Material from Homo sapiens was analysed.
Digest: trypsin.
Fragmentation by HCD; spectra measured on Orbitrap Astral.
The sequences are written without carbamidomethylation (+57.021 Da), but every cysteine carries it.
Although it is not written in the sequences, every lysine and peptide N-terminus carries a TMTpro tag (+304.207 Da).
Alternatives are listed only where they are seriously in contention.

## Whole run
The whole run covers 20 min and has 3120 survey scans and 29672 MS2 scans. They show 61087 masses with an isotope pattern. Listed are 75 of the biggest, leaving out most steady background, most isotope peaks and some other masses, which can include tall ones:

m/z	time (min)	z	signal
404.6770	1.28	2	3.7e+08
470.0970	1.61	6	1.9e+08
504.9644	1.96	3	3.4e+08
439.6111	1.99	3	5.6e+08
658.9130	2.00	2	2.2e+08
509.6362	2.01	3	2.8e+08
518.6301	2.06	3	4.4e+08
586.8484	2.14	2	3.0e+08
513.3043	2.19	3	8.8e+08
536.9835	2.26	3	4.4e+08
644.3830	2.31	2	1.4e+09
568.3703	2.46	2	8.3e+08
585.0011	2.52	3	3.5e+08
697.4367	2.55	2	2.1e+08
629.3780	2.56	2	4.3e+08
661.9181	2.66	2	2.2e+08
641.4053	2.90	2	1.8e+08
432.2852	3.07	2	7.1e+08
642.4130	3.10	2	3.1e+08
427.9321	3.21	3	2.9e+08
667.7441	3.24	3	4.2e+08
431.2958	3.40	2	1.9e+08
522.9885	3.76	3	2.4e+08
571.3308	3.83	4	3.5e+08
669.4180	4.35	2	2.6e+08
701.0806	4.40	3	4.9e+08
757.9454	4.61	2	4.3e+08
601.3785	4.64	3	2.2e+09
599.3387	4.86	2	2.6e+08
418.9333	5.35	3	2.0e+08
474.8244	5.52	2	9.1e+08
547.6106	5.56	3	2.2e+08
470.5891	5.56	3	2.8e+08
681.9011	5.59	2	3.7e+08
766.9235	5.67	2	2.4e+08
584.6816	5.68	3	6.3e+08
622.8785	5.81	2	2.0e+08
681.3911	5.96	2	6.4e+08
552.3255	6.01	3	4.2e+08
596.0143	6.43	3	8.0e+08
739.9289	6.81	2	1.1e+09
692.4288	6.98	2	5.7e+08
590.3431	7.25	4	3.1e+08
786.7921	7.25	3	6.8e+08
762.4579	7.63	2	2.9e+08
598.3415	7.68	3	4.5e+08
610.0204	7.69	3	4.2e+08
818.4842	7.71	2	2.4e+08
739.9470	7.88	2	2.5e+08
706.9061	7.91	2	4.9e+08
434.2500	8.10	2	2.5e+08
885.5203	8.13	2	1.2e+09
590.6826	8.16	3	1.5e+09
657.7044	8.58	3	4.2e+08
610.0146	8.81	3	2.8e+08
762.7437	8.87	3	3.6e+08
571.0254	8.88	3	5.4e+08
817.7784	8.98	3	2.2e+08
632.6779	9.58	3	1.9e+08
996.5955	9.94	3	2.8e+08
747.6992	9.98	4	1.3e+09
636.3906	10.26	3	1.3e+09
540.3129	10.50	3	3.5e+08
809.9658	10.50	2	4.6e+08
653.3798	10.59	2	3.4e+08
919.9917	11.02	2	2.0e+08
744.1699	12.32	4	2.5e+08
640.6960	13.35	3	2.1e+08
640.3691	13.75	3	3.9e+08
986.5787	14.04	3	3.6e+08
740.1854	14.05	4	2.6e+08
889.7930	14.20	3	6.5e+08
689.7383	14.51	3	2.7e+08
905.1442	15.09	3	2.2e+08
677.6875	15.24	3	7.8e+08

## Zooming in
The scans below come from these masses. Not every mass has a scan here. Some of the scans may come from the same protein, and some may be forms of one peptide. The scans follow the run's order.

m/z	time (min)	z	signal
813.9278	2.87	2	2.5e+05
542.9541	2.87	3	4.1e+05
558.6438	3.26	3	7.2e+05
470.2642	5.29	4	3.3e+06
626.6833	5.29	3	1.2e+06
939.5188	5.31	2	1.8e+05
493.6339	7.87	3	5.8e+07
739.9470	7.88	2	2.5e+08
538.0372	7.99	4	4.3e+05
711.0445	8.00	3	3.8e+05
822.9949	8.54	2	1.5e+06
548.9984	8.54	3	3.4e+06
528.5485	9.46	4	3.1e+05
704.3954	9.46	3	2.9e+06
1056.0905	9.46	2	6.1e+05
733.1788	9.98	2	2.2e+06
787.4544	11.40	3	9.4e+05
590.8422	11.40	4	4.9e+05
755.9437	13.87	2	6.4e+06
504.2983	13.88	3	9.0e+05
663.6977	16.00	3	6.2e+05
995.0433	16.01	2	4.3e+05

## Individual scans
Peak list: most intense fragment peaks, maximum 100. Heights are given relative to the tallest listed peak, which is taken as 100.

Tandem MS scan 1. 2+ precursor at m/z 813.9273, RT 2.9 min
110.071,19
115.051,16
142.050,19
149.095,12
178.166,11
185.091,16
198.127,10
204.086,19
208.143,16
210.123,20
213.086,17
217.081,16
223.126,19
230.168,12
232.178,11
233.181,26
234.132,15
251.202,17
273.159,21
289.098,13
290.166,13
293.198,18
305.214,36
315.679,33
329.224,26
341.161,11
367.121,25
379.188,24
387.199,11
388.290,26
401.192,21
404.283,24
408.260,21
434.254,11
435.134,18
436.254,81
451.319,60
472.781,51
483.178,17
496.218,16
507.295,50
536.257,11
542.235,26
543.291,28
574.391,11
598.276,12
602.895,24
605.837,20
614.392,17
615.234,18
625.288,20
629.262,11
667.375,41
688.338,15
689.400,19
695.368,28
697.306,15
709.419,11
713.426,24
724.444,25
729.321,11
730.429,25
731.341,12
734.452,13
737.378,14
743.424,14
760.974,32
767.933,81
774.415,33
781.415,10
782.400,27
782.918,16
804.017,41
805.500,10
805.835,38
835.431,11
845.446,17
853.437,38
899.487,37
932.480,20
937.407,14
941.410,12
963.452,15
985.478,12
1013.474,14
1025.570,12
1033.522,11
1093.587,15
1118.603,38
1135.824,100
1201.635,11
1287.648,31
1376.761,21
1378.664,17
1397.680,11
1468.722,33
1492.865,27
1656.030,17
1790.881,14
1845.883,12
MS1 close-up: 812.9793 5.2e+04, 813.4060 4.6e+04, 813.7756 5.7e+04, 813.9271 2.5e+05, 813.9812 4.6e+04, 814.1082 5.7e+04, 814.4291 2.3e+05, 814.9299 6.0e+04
Sequence: MASTSACYK
ID confidence: almost certain
Not ruled out: n/a
Source protein: Protein-arginine deiminase type-2 (PADI2, Q9Y2J8)
Interpreted peaks: 436.254 (b1), 451.319 (y1), 507.295 (b2), 667.375 (a4), 853.437 (b6), 305.214 (whole tag), 774.415 (y3), 695.368 (b4), 782.400 (b5), 408.260 (a1), 932.480 (y5), 614.392 (y2), 845.446 (y4), 1013.474 (b7), 985.478 (a7), 835.431 (b6-H2O), 1033.522 (y6)

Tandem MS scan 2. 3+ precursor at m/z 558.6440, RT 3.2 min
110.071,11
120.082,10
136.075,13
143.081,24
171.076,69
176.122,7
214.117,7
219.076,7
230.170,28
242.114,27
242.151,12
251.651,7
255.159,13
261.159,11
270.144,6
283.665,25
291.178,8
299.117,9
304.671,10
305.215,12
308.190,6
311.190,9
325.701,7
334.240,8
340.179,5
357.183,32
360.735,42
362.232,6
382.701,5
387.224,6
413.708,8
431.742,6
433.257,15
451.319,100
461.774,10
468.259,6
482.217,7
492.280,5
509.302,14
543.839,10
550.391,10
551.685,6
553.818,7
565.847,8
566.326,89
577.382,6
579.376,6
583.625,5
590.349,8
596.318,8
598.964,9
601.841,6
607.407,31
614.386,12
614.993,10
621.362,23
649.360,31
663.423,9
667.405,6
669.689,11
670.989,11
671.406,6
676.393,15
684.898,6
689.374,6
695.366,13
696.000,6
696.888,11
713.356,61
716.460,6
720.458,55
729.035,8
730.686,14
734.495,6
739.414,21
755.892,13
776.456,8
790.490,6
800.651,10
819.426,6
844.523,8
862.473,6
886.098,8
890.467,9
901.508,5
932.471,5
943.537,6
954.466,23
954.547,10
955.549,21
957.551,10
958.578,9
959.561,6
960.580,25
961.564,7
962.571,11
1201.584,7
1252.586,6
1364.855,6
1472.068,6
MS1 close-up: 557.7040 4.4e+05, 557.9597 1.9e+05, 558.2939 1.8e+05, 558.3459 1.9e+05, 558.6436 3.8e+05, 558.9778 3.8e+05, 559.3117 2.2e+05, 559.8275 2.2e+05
Sequence: GFGM(+15.99)P(+15.99)GAP(+15.99)GVK
ID confidence: more likely than not
Not ruled out: n/a
Source protein: Collagen alpha-1(VIII) chain (COL8A1, P27658), if the peptide is right
Interpreted peaks: 451.319 (y1), 566.326 (b3), 713.356 (b4), 720.458 (y4), 360.735 (y4 2+), 649.360 (b4-CH4SO), 607.407 (y3), 242.114 (internal P(+15.99)GA), 954.466 (b7), 509.302 (b2), 305.215 (whole tag), 120.082 (immonium F), 550.391 (y2), 890.467 (b7-CH4SO), 334.240 (a1), 961.564 (y7), 362.232 (b1), 270.144 (internal P(+15.99)GV), 819.426 (b6-CH4SO)

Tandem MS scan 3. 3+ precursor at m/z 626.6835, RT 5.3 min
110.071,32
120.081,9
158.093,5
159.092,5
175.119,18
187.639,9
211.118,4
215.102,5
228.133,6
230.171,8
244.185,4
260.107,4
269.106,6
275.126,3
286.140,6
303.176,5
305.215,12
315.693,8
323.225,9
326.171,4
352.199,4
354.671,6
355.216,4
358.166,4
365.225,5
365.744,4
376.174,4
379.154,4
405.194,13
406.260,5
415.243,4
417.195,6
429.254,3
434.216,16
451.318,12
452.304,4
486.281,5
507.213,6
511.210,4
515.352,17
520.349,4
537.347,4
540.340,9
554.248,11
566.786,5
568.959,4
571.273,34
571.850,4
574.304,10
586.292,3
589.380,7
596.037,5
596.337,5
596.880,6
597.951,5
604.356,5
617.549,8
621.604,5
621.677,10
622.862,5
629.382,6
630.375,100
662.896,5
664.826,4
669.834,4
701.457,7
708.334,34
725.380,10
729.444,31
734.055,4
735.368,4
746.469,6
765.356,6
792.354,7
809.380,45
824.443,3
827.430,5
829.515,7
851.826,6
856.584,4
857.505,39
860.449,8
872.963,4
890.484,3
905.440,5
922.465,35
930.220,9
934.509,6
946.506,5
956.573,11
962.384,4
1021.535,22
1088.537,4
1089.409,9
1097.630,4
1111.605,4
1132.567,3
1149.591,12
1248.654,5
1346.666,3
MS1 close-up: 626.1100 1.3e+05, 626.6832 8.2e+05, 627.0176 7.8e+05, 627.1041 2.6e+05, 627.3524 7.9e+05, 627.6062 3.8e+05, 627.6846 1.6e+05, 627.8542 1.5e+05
Sequence: PIDVQVITHHMQR
ID confidence: almost certain
Not ruled out: n/a
Source protein: Actin-related protein 3 (ACTR3, P61158)
Interpreted peaks: 630.375 (b3), 809.380 (y6), 857.505 (b5), 922.465 (y7), 571.273 (y4), 708.334 (y5), 110.071 (immonium H), 729.444 (b4), 1021.535 (y8), 175.119 (y1), 515.352 (b2), 434.216 (y3), 405.194 (y6 2+), 305.215 (whole tag), 1149.591 (y9), 956.573 (b6), 554.248 (y4-NH3), 792.354 (y6-NH3), 354.671 (y5 2+), 228.133 (internal VQ), 507.213 (internal THHM), 269.106 (internal HM), 286.140 (y4 2+), 303.176 (y2), 215.102 (internal DV), 158.093 (y1-NH3), 905.440 (y7-NH3), 1248.654 (y10), 566.786 (y9-NH3 2+), 376.174 (internal THH), 352.199 (internal ITH), 260.107 (internal MQ), 275.126 (internal HH), 1346.666 (y11-NH3), 1132.567 (y9-NH3)

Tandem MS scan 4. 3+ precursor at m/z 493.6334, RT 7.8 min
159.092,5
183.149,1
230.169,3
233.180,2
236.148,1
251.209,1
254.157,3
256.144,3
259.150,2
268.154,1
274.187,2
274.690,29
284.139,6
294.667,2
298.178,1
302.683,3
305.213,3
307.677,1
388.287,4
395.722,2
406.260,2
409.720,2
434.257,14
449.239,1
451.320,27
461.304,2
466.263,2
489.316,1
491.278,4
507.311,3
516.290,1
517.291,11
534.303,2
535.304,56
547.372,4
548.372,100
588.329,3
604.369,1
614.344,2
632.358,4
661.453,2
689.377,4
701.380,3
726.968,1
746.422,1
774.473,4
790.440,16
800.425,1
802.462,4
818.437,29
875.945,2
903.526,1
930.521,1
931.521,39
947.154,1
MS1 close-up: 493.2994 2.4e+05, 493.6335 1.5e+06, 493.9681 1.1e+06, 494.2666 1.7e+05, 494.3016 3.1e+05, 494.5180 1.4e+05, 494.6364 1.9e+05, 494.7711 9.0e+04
Sequence: ETPWLPK
ID confidence: almost certain
Not ruled out: n/a
Source protein: Protein-arginine deiminase type-2 (PADI2, Q9Y2J8)
Interpreted peaks: 548.372 (y2), 535.304 (b2), 931.521 (b5), 274.690 (y2 2+), 818.437 (b4), 451.320 (y1), 790.440 (a4), 434.257 (b1), 517.291 (b2-H2O), 284.139 (internal PW), 159.092 (immonium W), 632.358 (b3), 507.311 (a2), 256.144 (internal PW-CO), 305.213 (whole tag), 406.260 (a1), 661.453 (y3), 614.344 (b3-H2O), 800.425 (b4-H2O), 903.526 (a5)

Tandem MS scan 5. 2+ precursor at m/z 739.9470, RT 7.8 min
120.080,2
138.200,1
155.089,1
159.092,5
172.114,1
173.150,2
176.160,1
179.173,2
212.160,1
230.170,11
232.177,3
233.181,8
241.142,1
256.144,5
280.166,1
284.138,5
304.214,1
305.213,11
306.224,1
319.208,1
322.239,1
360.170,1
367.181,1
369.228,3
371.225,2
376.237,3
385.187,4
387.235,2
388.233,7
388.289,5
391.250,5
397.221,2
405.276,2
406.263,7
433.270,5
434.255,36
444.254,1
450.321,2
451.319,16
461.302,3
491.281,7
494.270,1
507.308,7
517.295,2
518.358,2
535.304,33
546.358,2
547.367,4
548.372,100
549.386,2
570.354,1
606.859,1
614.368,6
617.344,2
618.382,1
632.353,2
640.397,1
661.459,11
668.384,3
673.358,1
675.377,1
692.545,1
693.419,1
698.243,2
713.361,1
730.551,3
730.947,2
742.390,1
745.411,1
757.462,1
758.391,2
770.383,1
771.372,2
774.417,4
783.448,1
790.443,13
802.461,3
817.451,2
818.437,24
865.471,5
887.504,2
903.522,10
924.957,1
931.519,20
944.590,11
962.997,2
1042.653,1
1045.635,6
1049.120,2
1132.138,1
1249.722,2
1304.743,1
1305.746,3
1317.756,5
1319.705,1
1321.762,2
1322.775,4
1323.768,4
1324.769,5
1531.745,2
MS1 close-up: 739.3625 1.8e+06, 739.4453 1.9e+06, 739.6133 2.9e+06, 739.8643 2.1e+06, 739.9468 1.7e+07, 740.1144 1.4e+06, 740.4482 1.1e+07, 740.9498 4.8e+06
The same neutral mass as scan 4, in a different charge state and at about the same time. The peaks in common include scan 4's b1, b2, b3, b4, b5, y1, y2 and y3.
Sequence: ETPWLPK
ID confidence: almost certain
Not ruled out: n/a
Source protein: Protein-arginine deiminase type-2 (PADI2, Q9Y2J8)
Interpreted peaks: 548.372 (y2), 434.255 (b1), 535.304 (b2), 818.437 (b4), 931.519 (b5), 451.319 (y1), 790.443 (a4), 944.590 (y5), 661.459 (y3), 305.213 (whole tag), 903.522 (a5), 507.308 (a2), 406.263 (a1), 1045.635 (y6), 256.144 (internal PW-CO), 159.092 (immonium W), 284.138 (internal PW), 385.187 (internal TPW), 730.947 (precursor-H2O 2+), 397.221 (internal PWL), 517.295 (b2-H2O), 632.353 (b3)

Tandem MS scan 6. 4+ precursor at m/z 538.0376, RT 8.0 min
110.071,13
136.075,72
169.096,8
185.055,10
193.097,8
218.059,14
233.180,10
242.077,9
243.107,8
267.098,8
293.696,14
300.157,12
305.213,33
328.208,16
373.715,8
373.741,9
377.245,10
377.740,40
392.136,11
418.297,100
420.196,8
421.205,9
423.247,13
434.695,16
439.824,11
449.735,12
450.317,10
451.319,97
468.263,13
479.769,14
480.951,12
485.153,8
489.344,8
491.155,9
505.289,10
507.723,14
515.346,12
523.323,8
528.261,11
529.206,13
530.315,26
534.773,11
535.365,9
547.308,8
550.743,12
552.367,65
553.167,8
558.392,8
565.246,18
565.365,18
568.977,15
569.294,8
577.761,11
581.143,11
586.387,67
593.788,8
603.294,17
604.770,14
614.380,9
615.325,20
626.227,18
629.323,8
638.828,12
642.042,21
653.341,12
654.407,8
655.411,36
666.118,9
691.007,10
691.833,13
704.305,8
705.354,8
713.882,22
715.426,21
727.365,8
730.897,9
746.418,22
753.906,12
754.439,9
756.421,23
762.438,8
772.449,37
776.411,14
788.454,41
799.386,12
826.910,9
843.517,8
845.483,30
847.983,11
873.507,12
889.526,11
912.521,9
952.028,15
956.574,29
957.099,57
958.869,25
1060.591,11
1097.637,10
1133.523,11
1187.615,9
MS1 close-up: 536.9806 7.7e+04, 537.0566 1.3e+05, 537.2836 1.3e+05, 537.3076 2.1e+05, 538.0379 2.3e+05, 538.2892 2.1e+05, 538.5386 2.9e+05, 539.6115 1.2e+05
Sequence: LPACVVDCGTGYTK
ID confidence: almost certain
Not ruled out: n/a
Source protein: Actin-related protein 3 (ACTR3, P61158)
Interpreted peaks: 418.297 (b1), 451.319 (y1), 136.075 (immonium Y), 586.387 (b3), 552.367 (y2), 772.449 (y4), 305.213 (whole tag), 845.483 (b5), 746.418 (b4), 715.426 (y3), 603.294 (y8 2+), 515.346 (b2), 873.507 (y5), 754.439 (y4-H2O), 912.521 (y6-H2O), 558.392 (a3)

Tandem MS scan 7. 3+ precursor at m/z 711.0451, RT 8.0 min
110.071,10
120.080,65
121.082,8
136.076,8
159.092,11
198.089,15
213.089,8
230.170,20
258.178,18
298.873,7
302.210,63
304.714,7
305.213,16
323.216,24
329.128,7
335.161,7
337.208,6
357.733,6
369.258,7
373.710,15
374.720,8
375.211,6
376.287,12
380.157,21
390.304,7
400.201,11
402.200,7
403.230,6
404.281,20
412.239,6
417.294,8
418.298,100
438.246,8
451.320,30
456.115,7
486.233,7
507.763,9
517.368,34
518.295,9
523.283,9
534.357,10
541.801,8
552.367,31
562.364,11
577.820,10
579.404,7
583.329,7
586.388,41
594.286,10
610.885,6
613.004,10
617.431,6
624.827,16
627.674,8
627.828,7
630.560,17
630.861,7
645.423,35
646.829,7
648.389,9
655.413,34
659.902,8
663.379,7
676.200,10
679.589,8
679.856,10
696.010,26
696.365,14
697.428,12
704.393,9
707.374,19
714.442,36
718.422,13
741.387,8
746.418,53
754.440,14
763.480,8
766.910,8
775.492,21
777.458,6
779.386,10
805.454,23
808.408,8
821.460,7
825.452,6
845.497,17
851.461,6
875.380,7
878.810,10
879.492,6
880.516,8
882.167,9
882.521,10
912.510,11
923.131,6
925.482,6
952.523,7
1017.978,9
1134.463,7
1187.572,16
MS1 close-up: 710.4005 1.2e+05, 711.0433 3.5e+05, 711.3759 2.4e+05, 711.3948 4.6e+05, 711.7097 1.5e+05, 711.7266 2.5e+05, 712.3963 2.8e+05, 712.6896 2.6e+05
Compared with scan 6, this peptide measures about 18.01 Da lighter. The peaks in common include that scan's b1, b3, b4 and y1. Moved by the same mass, divided by the ion's charge: scan 6's y2 to 534.357, y4 to 754.440, y8 2+ to 594.286.
Sequence: LPACVVDCGTGYT(-18.01)K
ID confidence: about even
Not ruled out: LPACVVDCGT(-18.01)GYTK (less likely)
The fragments leave the site open.
Source protein: Actin-related protein 3 (ACTR3, P61158), if the peptide is right
Interpreted peaks, taking the likeliest candidate: 418.298 (b1), 746.418 (b4), 586.388 (b3), 451.320 (y1), 1187.572 (y8), 305.213 (whole tag), 754.440 (y4), 718.422 (a4), 912.510 (y6), 534.357 (y2), 594.286 (y8 2+), 136.076 (immonium Y), 390.304 (a1), 329.128 (internal PAC)

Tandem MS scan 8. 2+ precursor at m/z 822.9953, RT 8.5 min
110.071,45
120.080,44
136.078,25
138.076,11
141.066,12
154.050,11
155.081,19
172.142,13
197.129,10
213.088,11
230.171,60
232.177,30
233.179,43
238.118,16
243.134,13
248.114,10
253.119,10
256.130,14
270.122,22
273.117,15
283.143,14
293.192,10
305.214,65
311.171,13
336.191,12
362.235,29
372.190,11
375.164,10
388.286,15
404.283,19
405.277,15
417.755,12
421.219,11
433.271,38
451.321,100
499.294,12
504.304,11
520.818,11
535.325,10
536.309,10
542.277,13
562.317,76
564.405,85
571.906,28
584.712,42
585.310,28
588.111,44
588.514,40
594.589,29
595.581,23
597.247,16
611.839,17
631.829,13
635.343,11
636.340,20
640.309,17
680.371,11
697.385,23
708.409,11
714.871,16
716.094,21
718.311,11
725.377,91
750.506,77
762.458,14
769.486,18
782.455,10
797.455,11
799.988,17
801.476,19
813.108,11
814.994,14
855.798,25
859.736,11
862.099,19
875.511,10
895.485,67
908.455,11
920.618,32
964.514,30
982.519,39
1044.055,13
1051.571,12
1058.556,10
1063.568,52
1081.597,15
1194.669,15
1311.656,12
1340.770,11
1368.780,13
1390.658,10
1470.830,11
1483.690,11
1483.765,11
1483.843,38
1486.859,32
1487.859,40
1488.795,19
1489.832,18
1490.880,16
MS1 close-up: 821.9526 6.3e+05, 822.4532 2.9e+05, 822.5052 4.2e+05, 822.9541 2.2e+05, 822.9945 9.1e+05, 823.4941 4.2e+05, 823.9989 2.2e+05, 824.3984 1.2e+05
Sequence: GAEYVASVLK
ID confidence: almost certain
Not ruled out: n/a
Source protein: Scinderin (SCIN, Q9Y6U3)
Interpreted peaks: 451.321 (y1), 725.377 (b4), 564.405 (y2), 750.506 (y4), 562.317 (b3), 895.485 (b6), 305.214 (whole tag), 1063.568 (b8-H2O), 982.519 (b7), 433.271 (b2), 920.618 (y6), 964.514 (b7-H2O), 362.235 (b1), 136.078 (immonium Y), 697.385 (a4), 1081.597 (b8), 1194.669 (b9), 405.277 (a2)

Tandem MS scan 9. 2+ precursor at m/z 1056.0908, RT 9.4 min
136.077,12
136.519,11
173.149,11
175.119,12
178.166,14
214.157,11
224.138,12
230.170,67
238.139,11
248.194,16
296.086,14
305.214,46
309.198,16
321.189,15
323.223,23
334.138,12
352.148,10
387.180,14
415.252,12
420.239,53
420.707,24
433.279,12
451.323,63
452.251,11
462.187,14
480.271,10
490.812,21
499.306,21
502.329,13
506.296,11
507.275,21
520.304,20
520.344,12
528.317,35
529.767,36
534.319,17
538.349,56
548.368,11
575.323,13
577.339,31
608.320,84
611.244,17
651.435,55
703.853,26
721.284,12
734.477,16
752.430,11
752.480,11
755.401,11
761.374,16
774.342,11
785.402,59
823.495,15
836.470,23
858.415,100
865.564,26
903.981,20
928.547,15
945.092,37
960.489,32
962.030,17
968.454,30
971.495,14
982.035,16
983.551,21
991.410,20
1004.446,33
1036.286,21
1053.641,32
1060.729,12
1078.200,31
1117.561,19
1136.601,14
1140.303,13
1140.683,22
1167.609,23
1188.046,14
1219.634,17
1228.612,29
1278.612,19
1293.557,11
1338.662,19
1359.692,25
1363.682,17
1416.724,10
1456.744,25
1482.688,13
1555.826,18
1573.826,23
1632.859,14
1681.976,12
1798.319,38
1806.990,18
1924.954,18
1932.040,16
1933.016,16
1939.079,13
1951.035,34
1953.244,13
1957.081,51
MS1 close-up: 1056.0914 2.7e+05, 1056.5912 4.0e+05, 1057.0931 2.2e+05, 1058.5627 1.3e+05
Sequence: DSTYSLSSTLTLSK
ID confidence: almost certain
Not ruled out: n/a
Source protein: Immunoglobulin kappa constant (IGKC, P01834) (or a close relative)
Interpreted peaks: 858.415 (b5), 608.320 (b3), 451.323 (y1), 538.349 (y2), 651.435 (y3), 420.239 (b1), 305.214 (whole tag), 1053.641 (y7), 1228.612 (b9-H2O), 865.564 (y5), 1359.692 (b10), 1573.826 (b12), 1140.683 (y8), 507.275 (b2), 1555.826 (b12-H2O), 734.477 (y4-H2O), 971.495 (b6), 136.077 (immonium Y), 415.252 (internal LTLS), 520.344 (y2-H2O), 334.138 (internal STY-H2O), 752.480 (y4), 752.430 (y11 2+), 352.148 (internal STY)

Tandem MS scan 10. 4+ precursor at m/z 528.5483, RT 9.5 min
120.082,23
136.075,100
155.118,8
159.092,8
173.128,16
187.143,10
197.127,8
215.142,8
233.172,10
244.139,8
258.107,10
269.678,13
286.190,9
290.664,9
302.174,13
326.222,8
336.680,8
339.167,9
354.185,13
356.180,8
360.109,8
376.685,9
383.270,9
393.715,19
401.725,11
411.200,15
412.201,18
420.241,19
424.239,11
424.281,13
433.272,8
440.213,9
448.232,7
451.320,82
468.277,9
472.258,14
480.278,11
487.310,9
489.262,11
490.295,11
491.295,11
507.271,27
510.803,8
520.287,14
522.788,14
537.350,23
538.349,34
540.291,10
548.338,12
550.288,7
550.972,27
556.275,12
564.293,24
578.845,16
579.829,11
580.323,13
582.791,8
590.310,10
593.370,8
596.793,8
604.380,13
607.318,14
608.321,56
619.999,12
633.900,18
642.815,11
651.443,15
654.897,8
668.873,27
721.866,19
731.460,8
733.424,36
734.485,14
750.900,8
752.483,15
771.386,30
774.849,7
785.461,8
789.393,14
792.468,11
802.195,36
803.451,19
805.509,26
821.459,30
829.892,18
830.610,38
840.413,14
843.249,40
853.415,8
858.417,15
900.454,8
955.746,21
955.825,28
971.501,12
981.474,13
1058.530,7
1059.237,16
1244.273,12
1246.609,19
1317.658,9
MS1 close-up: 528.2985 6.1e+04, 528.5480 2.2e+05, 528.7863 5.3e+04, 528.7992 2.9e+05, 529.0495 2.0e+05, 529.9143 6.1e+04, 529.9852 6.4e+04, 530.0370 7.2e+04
Same neutral mass as scan 9, at another charge and at about the same time. Recurring here: that scan's b2, b3, b5, b6, y1, y2, y3 and y4.
Sequence: DSTYSLSSTLTLSK
ID confidence: almost certain
Not ruled out: n/a
Source protein: Immunoglobulin kappa constant (IGKC, P01834) (or a close relative)
Interpreted peaks: 136.075 (immonium Y), 451.320 (y1), 608.321 (b3), 538.349 (y2), 771.386 (b4), 507.271 (b2), 420.241 (b1), 1246.609 (b9), 858.417 (b5), 752.483 (y4), 651.443 (y3), 840.413 (b5-H2O), 580.323 (a3), 424.281 (y5-H2O 2+), 269.678 (y2 2+), 971.501 (b6), 489.262 (b2-H2O), 590.310 (b3-H2O), 326.222 (y3 2+), 1058.530 (b7)

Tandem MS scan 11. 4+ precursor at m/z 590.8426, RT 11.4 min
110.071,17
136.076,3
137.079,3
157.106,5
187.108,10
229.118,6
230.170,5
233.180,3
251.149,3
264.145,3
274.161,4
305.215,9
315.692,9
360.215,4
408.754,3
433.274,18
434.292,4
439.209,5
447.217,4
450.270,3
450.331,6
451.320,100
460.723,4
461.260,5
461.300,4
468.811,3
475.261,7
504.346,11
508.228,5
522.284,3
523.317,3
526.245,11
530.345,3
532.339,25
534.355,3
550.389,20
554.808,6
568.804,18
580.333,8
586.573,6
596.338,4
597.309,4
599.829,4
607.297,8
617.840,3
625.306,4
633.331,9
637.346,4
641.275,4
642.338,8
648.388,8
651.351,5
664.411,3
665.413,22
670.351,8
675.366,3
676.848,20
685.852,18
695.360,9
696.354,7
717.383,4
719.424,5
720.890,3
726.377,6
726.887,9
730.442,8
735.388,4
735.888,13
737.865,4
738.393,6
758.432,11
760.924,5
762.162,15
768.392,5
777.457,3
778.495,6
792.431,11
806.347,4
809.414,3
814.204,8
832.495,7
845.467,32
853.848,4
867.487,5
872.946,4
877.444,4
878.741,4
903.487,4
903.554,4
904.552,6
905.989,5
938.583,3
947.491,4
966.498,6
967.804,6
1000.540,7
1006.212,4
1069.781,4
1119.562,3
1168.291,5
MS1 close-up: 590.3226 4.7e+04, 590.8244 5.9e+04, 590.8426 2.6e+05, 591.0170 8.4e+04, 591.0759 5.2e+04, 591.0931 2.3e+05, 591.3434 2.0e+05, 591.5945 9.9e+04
Sequence: QVPTDPGHFSVLLDVK
ID confidence: almost certain
Not ruled out: n/a
Source protein: Heat shock protein beta-6 (HSPB6, O14558)
Interpreted peaks: 451.320 (y1), 845.467 (b5), 532.339 (b2), 665.413 (y3), 676.848 (b10-H2O 2+), 550.389 (y2), 433.274 (b1), 568.804 (b8 2+), 685.852 (b10 2+), 110.071 (immonium H), 504.346 (a2), 187.108 (internal SV), 633.331 (b9-H2O 2+), 305.215 (whole tag), 648.388 (y3-NH3), 642.338 (b9 2+), 730.442 (b4), 778.495 (y4), 726.377 (b11-H2O 2+), 229.118 (internal LD), 439.209 (internal PGHF), 905.989 (b14 2+), 625.306 (internal PGHFSV), 434.292 (y1-NH3), 735.388 (b11 2+), 530.345 (y7-H2O 2+), 1119.562 (b8-NH3)

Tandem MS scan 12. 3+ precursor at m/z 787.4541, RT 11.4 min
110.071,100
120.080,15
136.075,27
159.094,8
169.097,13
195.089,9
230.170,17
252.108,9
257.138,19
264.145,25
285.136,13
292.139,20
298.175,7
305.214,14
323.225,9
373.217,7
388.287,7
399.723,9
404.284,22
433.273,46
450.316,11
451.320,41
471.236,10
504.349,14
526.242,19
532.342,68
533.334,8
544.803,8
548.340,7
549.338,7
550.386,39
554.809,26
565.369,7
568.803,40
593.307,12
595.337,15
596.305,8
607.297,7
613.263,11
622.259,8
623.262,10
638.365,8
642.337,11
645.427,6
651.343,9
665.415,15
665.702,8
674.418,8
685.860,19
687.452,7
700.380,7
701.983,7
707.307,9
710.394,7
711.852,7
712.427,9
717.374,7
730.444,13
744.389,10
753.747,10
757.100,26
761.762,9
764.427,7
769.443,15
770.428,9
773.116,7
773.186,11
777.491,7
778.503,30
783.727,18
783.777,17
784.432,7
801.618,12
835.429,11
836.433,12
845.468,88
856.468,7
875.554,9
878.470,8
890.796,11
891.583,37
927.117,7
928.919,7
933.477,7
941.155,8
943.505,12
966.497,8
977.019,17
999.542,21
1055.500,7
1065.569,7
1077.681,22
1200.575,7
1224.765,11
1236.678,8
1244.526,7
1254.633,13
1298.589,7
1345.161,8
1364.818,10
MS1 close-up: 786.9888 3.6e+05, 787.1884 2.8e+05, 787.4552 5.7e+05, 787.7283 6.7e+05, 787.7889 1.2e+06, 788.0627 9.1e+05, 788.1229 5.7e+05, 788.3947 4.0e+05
The same neutral mass as scan 11, in a different charge state and at about the same time. Shared peaks include that scan's b5, b8 2+, b9 2+, b10 2+, y1, y2, y3 and y4.
Sequence: QVPTDPGHFSVLLDVK
ID confidence: almost certain
Not ruled out: n/a
Source protein: Heat shock protein beta-6 (HSPB6, O14558)
Interpreted peaks: 110.071 (immonium H), 845.468 (b5), 532.342 (b2), 433.273 (b1), 451.320 (y1), 568.803 (b8 2+), 550.386 (y2), 891.583 (y5), 778.503 (y4), 1077.681 (y7), 999.542 (b7), 292.139 (internal PGH), 526.242 (internal PGHFS), 257.138 (internal HF-CO), 685.860 (b10 2+), 120.080 (immonium F), 665.415 (y3), 504.349 (a2), 305.214 (whole tag), 730.444 (b4), 285.136 (internal HF), 1224.765 (y8), 642.337 (b9 2+), 471.236 (internal HFSV), 195.089 (internal GH), 712.427 (b4-H2O), 298.175 (internal VPT)

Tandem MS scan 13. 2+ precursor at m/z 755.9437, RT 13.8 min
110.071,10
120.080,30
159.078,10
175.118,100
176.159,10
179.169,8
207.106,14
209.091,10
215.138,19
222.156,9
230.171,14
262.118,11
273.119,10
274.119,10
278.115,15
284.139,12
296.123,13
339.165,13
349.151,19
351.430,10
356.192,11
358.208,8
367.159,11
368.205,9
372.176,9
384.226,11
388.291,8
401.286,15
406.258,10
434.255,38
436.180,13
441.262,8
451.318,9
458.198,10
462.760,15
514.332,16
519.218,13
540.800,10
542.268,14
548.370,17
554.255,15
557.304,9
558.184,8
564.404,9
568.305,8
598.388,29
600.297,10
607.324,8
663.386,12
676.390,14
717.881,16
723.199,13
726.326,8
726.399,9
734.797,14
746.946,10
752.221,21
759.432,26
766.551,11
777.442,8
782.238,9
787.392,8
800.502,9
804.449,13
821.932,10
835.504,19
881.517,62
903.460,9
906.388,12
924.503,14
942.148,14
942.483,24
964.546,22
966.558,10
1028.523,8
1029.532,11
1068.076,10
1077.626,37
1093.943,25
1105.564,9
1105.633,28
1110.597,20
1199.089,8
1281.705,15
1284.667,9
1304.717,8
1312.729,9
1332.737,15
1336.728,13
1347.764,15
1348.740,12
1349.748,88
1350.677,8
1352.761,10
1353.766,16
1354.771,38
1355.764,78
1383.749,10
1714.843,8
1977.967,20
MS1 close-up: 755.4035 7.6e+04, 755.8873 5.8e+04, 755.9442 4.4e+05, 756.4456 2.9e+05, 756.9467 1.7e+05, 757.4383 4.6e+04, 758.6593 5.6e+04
Sequence: EIETFVSLLR
ID confidence: almost certain
Not ruled out: n/a
Source protein: Inositol 1,4,5-trisphosphate-gated calcium channel ITPR2 (ITPR2, Q14571)
Interpreted peaks: 175.118 (y1), 434.255 (b1), 1077.626 (y9), 120.080 (immonium F), 964.546 (y8), 1110.597 (b7), 835.504 (y7), 401.286 (y3), 676.390 (b3), 924.503 (b5), 406.258 (a1), 746.946 (precursor-H2O 2+)

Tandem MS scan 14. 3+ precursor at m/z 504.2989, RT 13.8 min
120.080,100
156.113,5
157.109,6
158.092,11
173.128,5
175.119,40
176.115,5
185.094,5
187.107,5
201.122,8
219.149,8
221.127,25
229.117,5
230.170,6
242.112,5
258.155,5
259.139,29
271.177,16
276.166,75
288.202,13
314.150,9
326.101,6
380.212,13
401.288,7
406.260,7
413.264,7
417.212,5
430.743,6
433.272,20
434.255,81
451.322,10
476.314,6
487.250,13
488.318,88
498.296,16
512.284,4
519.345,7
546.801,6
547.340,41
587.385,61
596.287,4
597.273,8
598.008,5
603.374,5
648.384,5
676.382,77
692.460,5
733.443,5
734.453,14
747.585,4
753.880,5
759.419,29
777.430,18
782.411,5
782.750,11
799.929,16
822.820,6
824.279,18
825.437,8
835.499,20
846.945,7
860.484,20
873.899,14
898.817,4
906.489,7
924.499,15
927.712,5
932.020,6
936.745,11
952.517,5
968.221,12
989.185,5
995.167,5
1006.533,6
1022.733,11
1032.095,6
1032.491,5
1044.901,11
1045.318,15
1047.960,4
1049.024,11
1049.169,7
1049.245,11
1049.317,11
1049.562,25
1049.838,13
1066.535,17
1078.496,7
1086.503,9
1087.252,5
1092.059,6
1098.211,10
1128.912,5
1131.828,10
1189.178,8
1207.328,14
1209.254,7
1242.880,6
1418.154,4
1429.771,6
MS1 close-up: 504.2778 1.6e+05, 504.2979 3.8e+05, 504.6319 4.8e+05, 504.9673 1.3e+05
Same neutral mass as scan 13, at another charge and at about the same time. The peaks in common include that scan's b1, b3, b5, y1, y3 and y7.
Sequence: EIETFVSLLR
ID confidence: almost certain
Not ruled out: n/a
Source protein: Inositol 1,4,5-trisphosphate-gated calcium channel ITPR2 (ITPR2, Q14571)
Interpreted peaks: 120.080 (immonium F), 488.318 (y4), 434.255 (b1), 676.382 (b3), 587.385 (y5), 547.340 (b2), 175.119 (y1), 759.419 (b4-H2O), 835.499 (y7), 777.430 (b4), 271.177 (y2-NH3), 498.296 (precursor-H2O 3+), 924.499 (b5), 734.453 (y6), 288.202 (y2), 158.092 (y1-NH3), 201.122 (internal SL), 401.288 (y3), 906.489 (b5-H2O), 406.260 (a1), 519.345 (a2), 157.109 (y1-H2O), 187.107 (internal VS), 173.128 (internal SL-CO), 648.384 (a3)

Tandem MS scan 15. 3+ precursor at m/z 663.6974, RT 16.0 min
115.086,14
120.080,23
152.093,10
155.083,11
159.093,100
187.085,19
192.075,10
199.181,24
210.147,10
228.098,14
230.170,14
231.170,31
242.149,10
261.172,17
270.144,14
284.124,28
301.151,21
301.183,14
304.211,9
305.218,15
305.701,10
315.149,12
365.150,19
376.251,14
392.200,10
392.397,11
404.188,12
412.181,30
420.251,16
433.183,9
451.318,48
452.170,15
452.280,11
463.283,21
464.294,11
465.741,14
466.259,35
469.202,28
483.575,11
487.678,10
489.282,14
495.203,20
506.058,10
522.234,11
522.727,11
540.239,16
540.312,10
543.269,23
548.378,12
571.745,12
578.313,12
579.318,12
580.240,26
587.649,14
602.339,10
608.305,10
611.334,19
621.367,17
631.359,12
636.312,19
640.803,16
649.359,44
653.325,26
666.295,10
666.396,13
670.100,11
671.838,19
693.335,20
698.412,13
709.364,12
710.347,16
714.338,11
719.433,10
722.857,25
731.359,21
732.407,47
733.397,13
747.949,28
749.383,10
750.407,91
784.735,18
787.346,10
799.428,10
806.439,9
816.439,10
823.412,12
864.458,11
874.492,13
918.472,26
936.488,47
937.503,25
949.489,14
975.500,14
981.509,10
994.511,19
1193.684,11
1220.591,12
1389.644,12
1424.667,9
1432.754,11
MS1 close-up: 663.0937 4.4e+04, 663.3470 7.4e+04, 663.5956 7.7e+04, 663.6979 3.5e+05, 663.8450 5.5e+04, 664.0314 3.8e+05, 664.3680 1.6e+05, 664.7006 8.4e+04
Sequence: ASWTWGPEGQGAILLV
ID confidence: highly likely
Not ruled out: n/a
Source protein: Protein-arginine deiminase type-2 (PADI2, Q9Y2J8)
Interpreted peaks: 159.093 (immonium W), 750.407 (b4), 936.488 (b5), 649.359 (b3), 231.170 (y2), 412.181 (internal PEGQ), 284.124 (internal GPE), 469.202 (internal PEGQG), 918.472 (b5-H2O), 463.283 (b2), 621.367 (a3), 540.239 (internal PEGQGA), 975.500 (b6-H2O), 376.251 (b1), 242.149 (internal GAI)

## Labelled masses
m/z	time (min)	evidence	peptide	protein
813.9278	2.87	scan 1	MASTSACYK	PADI2
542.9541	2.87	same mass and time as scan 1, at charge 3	MASTSACYK	PADI2
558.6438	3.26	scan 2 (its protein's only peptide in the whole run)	GFGM(+15.99)P(+15.99)GAP(+15.99)GVK (uncertain)	COL8A1, if the peptide is right (rests on one peptide)
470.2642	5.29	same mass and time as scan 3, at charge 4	PIDVQVITHHMQR	ACTR3
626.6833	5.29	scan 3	PIDVQVITHHMQR	ACTR3
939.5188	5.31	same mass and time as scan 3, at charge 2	PIDVQVITHHMQR	ACTR3
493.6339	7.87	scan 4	ETPWLPK	PADI2
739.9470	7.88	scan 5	ETPWLPK	PADI2
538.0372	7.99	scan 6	LPACVVDCGTGYTK	ACTR3
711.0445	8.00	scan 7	LPACVVDCGTGYT(-18.01)K (uncertain)	ACTR3, if the peptide is right
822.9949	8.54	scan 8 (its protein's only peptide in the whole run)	GAEYVASVLK	SCIN (rests on one peptide)
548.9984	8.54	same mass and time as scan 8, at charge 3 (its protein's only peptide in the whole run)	GAEYVASVLK	SCIN (rests on one peptide)
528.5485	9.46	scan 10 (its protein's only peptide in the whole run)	DSTYSLSSTLTLSK	IGKC (or a close relative) (rests on one peptide)
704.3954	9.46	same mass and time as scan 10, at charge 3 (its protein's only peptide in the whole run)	DSTYSLSSTLTLSK	IGKC (or a close relative) (rests on one peptide)
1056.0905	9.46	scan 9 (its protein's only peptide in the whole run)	DSTYSLSSTLTLSK	IGKC (or a close relative) (rests on one peptide)
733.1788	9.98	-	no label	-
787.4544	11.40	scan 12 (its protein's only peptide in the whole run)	QVPTDPGHFSVLLDVK	HSPB6 (rests on one peptide)
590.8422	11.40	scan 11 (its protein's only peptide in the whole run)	QVPTDPGHFSVLLDVK	HSPB6 (rests on one peptide)
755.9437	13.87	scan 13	EIETFVSLLR	ITPR2
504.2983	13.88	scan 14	EIETFVSLLR	ITPR2
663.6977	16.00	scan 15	ASWTWGPEGQGAILLV	PADI2
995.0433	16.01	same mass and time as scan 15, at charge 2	ASWTWGPEGQGAILLV	PADI2

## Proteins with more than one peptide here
- Scans 1, 4, 5 and 15: 3 peptides of Protein-arginine deiminase type-2 (PADI2, Q9Y2J8). These scans cover residues 138-153, 158-164 and 491-499 of its 665 residues.
- Scans 3 and 6: 2 peptides of Actin-related protein 3 (ACTR3, P61158). These scans cover residues 5-18 and 362-374 of its 418 residues. Scan 7 may belong here too.